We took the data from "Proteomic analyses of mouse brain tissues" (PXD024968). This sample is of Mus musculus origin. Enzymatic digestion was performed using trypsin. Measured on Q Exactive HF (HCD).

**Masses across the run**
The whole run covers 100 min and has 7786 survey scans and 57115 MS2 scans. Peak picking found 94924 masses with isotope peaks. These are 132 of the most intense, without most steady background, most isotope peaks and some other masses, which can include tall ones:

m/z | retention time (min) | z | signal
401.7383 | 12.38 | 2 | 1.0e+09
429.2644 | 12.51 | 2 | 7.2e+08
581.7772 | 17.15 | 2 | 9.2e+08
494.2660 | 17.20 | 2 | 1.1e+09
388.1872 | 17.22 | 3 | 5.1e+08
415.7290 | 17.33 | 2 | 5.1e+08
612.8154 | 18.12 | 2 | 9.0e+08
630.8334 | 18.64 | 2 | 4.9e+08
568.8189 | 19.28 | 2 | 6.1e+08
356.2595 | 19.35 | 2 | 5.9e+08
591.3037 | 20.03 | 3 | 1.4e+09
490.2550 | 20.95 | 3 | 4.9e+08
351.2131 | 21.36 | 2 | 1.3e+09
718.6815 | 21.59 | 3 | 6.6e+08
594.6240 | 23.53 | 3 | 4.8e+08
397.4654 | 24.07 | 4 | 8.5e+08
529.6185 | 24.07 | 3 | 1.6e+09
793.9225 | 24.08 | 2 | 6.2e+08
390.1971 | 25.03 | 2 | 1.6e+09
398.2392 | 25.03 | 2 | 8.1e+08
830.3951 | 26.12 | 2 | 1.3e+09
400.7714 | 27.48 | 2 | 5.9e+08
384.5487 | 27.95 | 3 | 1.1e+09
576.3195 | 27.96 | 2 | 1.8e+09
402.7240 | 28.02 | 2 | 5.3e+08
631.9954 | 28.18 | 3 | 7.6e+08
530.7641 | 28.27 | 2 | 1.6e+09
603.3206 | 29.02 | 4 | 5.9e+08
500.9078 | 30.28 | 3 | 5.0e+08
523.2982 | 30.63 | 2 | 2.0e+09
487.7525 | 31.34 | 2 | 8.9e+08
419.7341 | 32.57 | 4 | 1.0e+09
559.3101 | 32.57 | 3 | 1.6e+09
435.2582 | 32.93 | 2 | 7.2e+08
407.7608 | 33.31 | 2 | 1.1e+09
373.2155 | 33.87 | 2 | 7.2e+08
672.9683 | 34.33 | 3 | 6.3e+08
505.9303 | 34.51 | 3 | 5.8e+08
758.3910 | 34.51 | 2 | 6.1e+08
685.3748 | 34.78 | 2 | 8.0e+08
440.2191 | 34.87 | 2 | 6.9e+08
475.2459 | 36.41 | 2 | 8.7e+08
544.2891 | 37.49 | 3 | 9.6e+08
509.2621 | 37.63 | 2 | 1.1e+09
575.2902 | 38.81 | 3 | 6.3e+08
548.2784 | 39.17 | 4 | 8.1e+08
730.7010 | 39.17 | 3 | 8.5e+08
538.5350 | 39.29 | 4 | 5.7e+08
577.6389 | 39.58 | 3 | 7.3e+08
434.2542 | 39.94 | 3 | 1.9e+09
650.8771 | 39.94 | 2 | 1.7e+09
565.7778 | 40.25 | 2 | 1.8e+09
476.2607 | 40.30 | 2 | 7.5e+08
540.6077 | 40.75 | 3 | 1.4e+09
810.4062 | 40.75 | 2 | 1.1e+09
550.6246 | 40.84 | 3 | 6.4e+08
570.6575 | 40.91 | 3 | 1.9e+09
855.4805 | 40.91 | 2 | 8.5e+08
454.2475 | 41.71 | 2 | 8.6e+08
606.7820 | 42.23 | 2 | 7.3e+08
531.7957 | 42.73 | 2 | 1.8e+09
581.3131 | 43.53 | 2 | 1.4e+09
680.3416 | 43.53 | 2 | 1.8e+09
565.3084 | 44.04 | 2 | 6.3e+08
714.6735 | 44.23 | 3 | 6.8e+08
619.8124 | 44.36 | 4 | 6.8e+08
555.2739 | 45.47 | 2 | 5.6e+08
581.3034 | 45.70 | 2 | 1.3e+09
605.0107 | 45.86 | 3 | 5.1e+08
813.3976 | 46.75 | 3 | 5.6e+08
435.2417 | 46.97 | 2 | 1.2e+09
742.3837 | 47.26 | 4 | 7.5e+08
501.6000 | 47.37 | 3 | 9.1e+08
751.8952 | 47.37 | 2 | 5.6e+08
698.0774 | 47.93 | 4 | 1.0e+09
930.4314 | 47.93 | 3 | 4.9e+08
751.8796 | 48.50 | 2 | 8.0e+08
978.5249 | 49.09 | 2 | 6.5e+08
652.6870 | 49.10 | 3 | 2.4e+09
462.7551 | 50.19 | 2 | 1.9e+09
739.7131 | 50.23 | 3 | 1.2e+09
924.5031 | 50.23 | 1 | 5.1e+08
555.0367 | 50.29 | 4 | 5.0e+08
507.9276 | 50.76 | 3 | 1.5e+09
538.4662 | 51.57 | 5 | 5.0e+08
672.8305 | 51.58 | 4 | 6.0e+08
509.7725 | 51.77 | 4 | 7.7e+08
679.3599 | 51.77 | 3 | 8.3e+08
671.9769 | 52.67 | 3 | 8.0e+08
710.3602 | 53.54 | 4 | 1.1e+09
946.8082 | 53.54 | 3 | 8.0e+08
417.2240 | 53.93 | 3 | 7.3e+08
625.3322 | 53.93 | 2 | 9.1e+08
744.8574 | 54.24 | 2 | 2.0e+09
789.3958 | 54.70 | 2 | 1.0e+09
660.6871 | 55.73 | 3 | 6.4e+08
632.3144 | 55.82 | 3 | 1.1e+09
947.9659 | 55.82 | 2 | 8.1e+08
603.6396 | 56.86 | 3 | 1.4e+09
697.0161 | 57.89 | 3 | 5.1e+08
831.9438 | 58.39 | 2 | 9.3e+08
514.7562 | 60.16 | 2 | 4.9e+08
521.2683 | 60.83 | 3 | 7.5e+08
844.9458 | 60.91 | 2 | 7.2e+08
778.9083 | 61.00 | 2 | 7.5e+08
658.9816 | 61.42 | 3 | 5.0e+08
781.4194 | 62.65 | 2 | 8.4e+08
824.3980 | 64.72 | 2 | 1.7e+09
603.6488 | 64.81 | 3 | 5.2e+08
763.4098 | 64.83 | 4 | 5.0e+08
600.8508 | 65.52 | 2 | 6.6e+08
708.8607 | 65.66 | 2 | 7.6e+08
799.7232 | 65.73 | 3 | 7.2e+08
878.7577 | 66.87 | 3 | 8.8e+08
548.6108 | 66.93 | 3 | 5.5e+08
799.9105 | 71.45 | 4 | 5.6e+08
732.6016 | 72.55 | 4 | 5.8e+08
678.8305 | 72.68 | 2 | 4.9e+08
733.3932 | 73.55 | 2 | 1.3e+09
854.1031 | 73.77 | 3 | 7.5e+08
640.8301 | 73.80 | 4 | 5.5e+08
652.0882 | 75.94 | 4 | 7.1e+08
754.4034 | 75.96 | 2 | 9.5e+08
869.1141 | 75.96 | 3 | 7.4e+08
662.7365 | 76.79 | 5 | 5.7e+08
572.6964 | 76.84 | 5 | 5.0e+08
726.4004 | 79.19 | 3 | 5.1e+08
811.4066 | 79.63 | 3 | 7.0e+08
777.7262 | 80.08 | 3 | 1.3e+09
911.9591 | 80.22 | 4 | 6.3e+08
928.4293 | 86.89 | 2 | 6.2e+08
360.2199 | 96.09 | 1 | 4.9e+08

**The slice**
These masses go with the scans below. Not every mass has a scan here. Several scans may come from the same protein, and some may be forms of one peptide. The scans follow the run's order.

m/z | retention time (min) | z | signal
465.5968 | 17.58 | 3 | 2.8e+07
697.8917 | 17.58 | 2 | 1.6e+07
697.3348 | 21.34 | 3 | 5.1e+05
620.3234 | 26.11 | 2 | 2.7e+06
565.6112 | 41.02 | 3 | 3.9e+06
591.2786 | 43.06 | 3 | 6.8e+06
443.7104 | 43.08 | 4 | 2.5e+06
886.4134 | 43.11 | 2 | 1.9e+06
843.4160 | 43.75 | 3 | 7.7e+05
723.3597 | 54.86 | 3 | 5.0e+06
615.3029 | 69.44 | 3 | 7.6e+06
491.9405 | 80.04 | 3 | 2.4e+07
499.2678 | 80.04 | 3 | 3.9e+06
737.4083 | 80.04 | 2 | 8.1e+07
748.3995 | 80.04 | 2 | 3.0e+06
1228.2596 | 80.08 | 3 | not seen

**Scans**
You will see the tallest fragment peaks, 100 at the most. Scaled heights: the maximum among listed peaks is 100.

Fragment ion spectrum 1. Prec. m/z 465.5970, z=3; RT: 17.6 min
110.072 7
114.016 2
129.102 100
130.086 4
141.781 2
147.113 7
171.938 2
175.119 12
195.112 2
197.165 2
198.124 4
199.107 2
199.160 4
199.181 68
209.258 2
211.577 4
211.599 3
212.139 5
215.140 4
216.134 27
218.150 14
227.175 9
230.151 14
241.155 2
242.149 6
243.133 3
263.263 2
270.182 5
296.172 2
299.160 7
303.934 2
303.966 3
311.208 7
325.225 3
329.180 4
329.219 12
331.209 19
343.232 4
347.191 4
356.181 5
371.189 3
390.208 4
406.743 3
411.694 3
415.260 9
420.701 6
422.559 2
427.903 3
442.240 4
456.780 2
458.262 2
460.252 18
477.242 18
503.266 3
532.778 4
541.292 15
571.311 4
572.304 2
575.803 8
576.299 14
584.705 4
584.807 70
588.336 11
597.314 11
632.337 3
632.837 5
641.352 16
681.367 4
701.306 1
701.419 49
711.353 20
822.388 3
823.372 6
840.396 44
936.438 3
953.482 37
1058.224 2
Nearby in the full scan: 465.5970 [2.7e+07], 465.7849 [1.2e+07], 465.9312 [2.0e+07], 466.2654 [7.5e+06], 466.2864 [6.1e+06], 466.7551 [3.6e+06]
Match: IISKIENHEGVR
Certainty: high
Source protein: Pyruvate kinase PKM (Pkm, P52480)
Annotation: 110.072 (immonium H); 175.119 (y1); 198.124 (int. SK-H2O); 199.181 (a2); 215.140 (int. IE-CO); 216.134 (int. SK); 227.175 (b2); 243.133 (int. IE); 299.160 (y5^2); 311.208 (int. ISK-H2O); 329.219 (int. ISK); 331.209 (y3); 356.181 (y6^2); 390.208 (y10^3); 411.694 (y7-H2O^2); 420.701 (y7^2); 427.903 (y11^3); 442.240 (y4-H2O); 458.262 (int. SKIE); 460.252 (y4); 477.242 (y8^2); 532.778 (y9-NH3^2); 541.292 (y9^2); 575.803 (y10-H2O^2); 576.299 (y10-NH3^2); 584.807 (y10^2); 597.314 (y5); 632.837 (y11-NH3^2); 641.352 (y11^2); 711.353 (y6); 822.388 (y7-H2O); 823.372 (y7-NH3); 840.396 (y7); 953.482 (y8)
Another precursor seems to contribute: TKIQLEAK (2+), giving 147.113 (y1); 218.150 (y2); 230.151 (b2); 343.232 (b3); 347.191 (y3); 588.336 (y5); 701.419 (y6)

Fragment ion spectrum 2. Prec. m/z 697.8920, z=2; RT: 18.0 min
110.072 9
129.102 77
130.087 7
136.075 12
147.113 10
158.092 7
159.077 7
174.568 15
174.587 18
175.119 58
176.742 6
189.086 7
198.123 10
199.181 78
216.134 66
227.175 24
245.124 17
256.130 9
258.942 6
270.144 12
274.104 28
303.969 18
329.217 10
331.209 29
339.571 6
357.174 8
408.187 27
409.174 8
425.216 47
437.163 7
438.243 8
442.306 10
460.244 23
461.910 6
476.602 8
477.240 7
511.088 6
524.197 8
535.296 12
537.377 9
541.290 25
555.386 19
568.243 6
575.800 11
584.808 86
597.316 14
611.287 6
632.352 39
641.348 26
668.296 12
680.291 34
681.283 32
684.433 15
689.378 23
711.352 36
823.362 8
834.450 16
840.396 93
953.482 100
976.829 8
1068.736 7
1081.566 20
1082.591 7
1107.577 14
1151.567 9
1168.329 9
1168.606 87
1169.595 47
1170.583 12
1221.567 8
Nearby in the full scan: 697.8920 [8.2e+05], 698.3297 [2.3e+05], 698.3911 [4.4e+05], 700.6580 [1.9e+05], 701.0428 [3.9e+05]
Same neutral mass as scan 1, in a different charge state and at about the same time. Recurring here: that scan's y5, y6, y7, y8, y8^2, y9^2, y10^2 and y11^2.
Match: IISKIENHEGVR
Certainty: high
Source protein: Pyruvate kinase PKM (Pkm, P52480)
Annotation: 110.072 (immonium H); 158.092 (y1-NH3); 175.119 (y1); 198.123 (int. SK-H2O); 199.181 (a2); 216.134 (int. SK); 227.175 (b2); 329.217 (int. ISK); 331.209 (y3); 357.174 (int. IEN); 442.306 (b4); 460.244 (y4); 477.240 (y8^2); 537.377 (b5-H2O); 541.290 (y9^2); 555.386 (b5); 575.800 (y10-H2O^2); 584.808 (y10^2); 597.316 (y5); 632.352 (y11-H2O^2); 641.348 (y11^2); 684.433 (b6); 689.378 (p-NH3^2); 711.352 (y6); 823.362 (y7-NH3); 840.396 (y7); 953.482 (y8); 1081.566 (y9); 1151.567 (y10-NH3); 1168.606 (y10)
Another precursor seems to contribute: TSVSSVTTPPPHGK (2+), giving 147.113 (y1); 189.086 (b2); 438.243 (y4); 535.296 (y5); 834.450 (y8); 1107.577 (y11)

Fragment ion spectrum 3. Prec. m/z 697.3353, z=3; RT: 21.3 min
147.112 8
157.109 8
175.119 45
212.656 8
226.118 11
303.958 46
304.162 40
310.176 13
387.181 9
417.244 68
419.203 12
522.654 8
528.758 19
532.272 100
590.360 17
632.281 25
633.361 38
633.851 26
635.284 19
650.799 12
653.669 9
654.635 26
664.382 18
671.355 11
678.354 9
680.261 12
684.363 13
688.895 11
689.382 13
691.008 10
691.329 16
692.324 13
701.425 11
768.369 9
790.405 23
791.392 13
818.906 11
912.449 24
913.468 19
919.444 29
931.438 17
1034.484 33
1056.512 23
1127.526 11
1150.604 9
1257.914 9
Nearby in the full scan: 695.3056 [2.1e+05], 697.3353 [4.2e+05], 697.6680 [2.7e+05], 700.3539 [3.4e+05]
Match: RFDSELSQAHEETQREK
Certainty: fairly high
Source protein: Unconventional myosin-XVIIIa (Myo18a, Q9JMH9)
Annotation: 147.112 (y1); 419.203 (b3); 528.758 (y8^2); 635.284 (b5); 650.799 (b11^2); 691.329 (p-H2O^3); 790.405 (y6); 919.444 (y7); 1034.484 (b9); 1056.512 (y8); 1127.526 (y9)

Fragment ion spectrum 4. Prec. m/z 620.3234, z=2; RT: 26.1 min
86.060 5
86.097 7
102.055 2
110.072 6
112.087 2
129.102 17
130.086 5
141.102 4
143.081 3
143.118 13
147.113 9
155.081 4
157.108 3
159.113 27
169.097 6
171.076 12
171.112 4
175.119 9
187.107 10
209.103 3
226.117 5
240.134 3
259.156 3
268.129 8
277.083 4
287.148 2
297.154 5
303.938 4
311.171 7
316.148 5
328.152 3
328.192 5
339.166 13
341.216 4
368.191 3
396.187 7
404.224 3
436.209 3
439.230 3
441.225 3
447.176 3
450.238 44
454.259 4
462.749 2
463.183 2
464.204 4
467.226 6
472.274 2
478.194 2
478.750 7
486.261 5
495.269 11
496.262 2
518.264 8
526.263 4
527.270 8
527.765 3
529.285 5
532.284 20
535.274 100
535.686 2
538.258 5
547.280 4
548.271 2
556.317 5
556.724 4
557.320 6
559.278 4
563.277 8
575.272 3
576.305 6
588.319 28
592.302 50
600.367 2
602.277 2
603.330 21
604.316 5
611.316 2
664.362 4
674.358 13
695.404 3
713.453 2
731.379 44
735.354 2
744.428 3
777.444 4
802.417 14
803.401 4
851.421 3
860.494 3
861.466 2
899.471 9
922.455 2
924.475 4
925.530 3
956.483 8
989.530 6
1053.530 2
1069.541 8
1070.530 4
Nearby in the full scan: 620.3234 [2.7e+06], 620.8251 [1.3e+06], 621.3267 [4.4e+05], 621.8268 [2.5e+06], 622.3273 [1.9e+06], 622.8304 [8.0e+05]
Match: SVEM[Oxidation]LKEM[Oxidation]IK
Certainty: fairly high
Source protein: Pyruvate kinase PKM (Pkm, P52480)
Annotation: 86.097 (immonium L/I); 102.055 (immonium E); 129.102 (y1-H2O); 130.086 (y1-NH3); 147.113 (y1); 159.113 (a2); 169.097 (b2-H2O); 187.107 (b2); 316.148 (b3); 462.749 (y7^2); 463.183 (b4); 472.274 (y4-CH4SO); 495.269 (y8-CH4SO^2); 518.264 (y4-H2O); 527.270 (y8^2); 538.258 (b9-H2O^2); 588.319 (p-CH4SO^2); 600.367 (y5-CH4SO); 611.316 (p-H2O^2); 664.362 (y5); 713.453 (y6-CH4SO); 777.444 (y6); 924.475 (y7); 989.530 (y8-CH4SO); 1053.530 (y8)

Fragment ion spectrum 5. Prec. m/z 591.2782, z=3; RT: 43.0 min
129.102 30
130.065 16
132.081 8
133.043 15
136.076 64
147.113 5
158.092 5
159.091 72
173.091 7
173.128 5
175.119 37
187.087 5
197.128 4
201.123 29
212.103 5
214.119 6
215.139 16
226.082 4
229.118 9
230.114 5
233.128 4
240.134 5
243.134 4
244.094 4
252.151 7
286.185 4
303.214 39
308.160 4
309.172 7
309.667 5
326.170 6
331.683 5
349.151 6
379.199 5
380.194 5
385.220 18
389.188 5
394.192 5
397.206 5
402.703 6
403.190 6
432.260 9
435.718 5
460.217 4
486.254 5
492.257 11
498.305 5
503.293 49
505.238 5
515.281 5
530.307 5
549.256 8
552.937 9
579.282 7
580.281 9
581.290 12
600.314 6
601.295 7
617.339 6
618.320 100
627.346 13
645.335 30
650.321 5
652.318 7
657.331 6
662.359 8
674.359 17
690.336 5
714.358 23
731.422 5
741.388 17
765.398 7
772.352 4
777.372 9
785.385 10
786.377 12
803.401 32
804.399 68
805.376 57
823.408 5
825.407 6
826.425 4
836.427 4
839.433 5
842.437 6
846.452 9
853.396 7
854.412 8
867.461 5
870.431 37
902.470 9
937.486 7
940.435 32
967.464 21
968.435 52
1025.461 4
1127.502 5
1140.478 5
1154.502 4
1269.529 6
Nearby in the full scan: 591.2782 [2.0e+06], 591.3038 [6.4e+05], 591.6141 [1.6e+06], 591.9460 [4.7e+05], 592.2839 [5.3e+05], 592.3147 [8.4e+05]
Match: DIRPYC[Carbamidomethyl]YWDAEKR
Certainty: high
Source protein: Aspartate aminotransferase, cytoplasmic (Got1, P05201)
Annotation: 133.043 (immonium C(cam)); 136.076 (immonium Y); 158.092 (y1-NH3); 159.091 (immonium W); 175.119 (y1); 201.123 (a2); 229.118 (b2); 233.128 (b4-NH3^2); 252.151 (y4^2); 286.185 (y2-NH3); 303.214 (y2); 309.667 (y5^2); 385.220 (b3); 394.192 (y6-NH3^2); 402.703 (y6^2); 403.190 (b6^2); 432.260 (y3); 503.293 (y4); 530.307 (int. IRPY); 552.937 (y12^3); 600.314 (y5-H2O); 601.295 (y5-NH3); 617.339 (a5); 618.320 (y5); 645.335 (b5); 772.352 (y11^2); 777.372 (a6); 804.399 (y6); 805.376 (b6); 940.435 (a7); 967.464 (y7); 968.435 (b7); 1127.502 (y8); 1154.502 (b8); 1269.529 (b9)

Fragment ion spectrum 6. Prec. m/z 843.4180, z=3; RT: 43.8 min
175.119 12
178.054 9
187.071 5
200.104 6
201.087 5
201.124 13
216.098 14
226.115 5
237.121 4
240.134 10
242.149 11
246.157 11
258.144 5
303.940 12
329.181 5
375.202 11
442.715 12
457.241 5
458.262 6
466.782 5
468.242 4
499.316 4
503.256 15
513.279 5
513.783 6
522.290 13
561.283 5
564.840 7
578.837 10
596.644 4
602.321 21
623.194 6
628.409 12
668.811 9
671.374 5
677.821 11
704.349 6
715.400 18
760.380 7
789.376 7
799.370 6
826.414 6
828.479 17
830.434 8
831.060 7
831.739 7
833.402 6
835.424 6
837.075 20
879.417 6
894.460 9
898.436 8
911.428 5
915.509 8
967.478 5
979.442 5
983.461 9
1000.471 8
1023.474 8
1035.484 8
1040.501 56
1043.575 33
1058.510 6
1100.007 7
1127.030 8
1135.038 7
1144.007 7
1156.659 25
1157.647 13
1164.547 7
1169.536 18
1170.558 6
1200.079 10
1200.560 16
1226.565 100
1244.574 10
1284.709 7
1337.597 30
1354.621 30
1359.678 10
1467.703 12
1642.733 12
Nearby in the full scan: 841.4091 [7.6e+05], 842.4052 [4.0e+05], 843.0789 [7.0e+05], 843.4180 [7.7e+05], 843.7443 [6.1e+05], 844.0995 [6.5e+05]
Match: unknown

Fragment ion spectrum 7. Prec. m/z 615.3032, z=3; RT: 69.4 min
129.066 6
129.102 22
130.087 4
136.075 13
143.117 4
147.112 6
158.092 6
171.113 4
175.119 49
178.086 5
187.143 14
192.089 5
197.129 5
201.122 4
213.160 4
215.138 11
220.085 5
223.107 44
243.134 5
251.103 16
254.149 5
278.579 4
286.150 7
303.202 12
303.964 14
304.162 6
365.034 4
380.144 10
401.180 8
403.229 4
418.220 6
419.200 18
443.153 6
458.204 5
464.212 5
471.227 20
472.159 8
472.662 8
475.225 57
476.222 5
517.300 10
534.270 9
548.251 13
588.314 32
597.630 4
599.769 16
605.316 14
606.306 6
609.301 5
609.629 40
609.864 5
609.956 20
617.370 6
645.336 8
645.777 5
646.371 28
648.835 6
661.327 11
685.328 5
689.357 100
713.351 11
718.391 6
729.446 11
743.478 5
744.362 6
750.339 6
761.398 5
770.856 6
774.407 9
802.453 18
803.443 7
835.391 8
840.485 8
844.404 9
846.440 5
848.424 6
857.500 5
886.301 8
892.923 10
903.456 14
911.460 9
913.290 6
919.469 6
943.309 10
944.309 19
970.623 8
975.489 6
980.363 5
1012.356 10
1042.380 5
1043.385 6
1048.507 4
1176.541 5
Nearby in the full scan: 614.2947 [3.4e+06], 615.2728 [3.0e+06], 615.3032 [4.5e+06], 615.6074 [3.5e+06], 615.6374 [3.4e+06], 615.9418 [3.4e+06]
Match: RFDEILEASDGIMVAR, carrying a sodium ion in place of a proton (+21.982 Da) at an undetermined site
Certainty: fairly high
Source protein: Pyruvate kinase PKM (Pkm, P52480)
Annotation: 158.092 (y1-NH3); 175.119 (y1); 419.200 (b3); 548.251 (b4); 599.769 (b10^2); 609.301 (p-H2O^3); 609.629 (p-NH3^3); 646.371 (y6); 648.835 (y12^2); 661.327 (b5); 713.351 (y13^2); 744.362 (y7-NH3); 750.339 (b13^2); 761.398 (y7); 770.856 (y14^2); 774.407 (b6); 835.391 (b15^2); 844.404 (y15^2); 848.424 (y8); 919.469 (y9)

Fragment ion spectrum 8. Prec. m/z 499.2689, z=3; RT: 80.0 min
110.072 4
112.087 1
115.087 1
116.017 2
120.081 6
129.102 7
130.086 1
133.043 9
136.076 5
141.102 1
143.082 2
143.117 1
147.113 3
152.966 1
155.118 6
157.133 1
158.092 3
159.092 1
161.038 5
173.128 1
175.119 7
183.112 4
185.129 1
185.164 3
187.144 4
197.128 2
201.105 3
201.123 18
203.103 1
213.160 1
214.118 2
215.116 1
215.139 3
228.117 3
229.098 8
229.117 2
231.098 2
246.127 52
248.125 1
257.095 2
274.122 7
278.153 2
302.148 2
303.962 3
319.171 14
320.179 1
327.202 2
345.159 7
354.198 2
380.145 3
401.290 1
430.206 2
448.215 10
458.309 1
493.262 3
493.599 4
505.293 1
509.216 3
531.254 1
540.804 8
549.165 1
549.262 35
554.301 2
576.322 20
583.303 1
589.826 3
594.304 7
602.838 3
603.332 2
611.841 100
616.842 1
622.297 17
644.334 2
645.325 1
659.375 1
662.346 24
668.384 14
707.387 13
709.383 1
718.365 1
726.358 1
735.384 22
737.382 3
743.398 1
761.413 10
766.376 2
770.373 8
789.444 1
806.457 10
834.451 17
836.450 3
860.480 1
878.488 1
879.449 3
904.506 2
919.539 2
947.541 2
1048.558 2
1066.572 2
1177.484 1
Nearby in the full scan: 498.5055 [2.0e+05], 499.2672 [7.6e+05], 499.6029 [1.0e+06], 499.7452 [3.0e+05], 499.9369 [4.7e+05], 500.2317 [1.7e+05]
Match: unknown

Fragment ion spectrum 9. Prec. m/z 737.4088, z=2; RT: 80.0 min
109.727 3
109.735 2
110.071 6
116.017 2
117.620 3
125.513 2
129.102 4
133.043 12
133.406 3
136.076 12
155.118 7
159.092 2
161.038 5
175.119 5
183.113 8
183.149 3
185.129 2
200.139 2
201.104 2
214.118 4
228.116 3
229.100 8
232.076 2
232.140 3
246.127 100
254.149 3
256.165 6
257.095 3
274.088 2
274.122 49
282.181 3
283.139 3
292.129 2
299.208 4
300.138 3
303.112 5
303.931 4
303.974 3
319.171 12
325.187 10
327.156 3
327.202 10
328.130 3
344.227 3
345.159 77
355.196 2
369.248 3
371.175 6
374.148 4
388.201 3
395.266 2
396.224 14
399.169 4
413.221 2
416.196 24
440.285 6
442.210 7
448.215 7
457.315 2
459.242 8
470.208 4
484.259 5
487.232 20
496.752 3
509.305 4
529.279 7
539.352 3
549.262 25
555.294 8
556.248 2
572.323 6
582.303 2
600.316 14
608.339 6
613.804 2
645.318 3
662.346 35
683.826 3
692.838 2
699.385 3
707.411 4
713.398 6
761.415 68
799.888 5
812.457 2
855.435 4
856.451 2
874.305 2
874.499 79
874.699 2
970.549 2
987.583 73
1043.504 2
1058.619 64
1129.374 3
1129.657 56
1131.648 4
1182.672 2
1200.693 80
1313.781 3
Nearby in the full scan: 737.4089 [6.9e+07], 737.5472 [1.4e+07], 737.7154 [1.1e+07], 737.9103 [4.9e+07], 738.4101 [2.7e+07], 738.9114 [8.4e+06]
Match: C[Carbamidomethyl]LAAALIVLTESGR
Certainty: high
Source protein: a variant or close relative of Pyruvate kinase PKM (Pkm, P52480)
Annotation: 133.043 (a1); 175.119 (y1); 185.129 (int. LA); 214.118 (int. AAA); 232.140 (y2); 246.127 (a2); 256.165 (int. LAA); 274.122 (b2); 319.171 (y3); 327.202 (int. LAAA); 345.159 (b3); 369.248 (int. AALI); 388.201 (a4); 416.196 (b4); 448.215 (y4); 487.232 (b5); 549.262 (y5); 572.323 (a6); 582.303 (b6-H2O); 600.316 (b6); 645.318 (y6-NH3); 662.346 (y6); 713.398 (b7); 761.415 (y7); 874.499 (y8); 970.549 (y9-NH3); 987.583 (y9); 1058.619 (y10); 1129.657 (y11); 1182.672 (y12-H2O); 1200.693 (y12); 1313.781 (y13)

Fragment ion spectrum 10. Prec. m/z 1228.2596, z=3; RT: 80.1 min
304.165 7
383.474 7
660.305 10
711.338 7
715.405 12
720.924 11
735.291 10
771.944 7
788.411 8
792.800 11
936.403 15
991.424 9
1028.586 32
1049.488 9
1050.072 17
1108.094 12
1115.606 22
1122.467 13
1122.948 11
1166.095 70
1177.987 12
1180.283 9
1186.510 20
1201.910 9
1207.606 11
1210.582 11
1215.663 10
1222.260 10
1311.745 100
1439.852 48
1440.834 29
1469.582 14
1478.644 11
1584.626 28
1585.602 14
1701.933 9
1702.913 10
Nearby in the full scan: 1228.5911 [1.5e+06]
Match: unknown

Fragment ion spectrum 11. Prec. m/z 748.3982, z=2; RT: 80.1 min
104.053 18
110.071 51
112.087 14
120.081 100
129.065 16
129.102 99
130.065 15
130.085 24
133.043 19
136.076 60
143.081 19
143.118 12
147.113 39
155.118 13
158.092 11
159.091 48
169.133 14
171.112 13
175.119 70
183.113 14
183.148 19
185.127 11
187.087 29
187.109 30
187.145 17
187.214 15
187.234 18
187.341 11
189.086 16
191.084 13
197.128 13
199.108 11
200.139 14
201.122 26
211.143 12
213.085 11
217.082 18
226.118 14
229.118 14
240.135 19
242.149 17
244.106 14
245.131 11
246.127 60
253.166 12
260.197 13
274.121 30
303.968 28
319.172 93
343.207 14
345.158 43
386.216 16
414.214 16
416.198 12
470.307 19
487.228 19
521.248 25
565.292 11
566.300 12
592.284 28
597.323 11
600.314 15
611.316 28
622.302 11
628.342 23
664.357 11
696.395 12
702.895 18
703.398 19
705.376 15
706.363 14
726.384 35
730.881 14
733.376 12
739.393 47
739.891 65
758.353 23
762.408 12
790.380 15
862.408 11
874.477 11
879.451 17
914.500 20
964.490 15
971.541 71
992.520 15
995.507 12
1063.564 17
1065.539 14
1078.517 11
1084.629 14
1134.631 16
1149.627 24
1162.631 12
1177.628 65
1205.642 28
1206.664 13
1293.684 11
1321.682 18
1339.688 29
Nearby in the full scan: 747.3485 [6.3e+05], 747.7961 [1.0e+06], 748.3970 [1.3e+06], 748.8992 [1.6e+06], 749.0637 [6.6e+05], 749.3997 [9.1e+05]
Compared with scan 9, the neutral mass is about 21.98 Da heavier. Shared peaks include scan 9's b2, b3, b4, b5, b6, y1 and y3.
Match: C[Carbamidomethyl]LAAALIVLTESGR and a sodium ion in place of a proton (+21.982 Da), position not fixed by the fragments
Certainty: fairly high
Source protein: a variant or close relative of Pyruvate kinase PKM (Pkm, P52480)
Annotation: 112.087 (immonium R-NH3); 133.043 (a1); 158.092 (y1-NH3); 175.119 (y1); 246.127 (a2); 274.121 (b2); 319.172 (y3); 345.158 (b3); 416.198 (b4); 487.228 (b5); 600.314 (b6); 739.393 (p-H2O^2); 739.891 (p-NH3^2); 879.451 (y8-NH3); 992.520 (y9-NH3); 1063.564 (y10-NH3); 1134.631 (y11-NH3); 1149.627 (a11); 1177.628 (b11); 1205.642 (y12-NH3); 1293.684 (a13); 1321.682 (b13)

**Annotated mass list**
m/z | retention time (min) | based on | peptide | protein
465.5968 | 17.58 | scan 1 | IISKIENHEGVR | Pkm
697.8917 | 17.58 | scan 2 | IISKIENHEGVR | Pkm
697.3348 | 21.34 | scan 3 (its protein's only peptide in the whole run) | RFDSELSQAHEETQREK | Myo18a (rests on one peptide)
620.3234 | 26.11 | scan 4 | SVEM[Oxidation]LKEM[Oxidation]IK | Pkm
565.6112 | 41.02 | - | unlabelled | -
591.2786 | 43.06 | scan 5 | DIRPYC[Carbamidomethyl]YWDAEKR | Got1
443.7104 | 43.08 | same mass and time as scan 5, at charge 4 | DIRPYC[Carbamidomethyl]YWDAEKR | Got1
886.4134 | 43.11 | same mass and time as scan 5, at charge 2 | DIRPYC[Carbamidomethyl]YWDAEKR | Got1
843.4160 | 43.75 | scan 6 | unlabelled | -
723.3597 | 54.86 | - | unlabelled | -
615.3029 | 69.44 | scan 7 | RFDEILEASDGIMVAR with a sodium ion in place of a proton (+21.982 Da) (unlocalised) | Pkm
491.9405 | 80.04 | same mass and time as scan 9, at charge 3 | C[Carbamidomethyl]LAAALIVLTESGR | a variant or close relative of Pkm
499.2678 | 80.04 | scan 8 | unlabelled | -
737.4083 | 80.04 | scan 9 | C[Carbamidomethyl]LAAALIVLTESGR | a variant or close relative of Pkm
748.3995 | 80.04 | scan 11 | C[Carbamidomethyl]LAAALIVLTESGR plus a sodium ion in place of a proton (+21.982 Da), site not determined | a variant or close relative of Pkm
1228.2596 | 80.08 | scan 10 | unlabelled | -

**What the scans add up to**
- Scans 1, 2, 4, 7, 9 and 11: 4 peptides of Pyruvate kinase PKM (Pkm, P52480) or of its close relatives.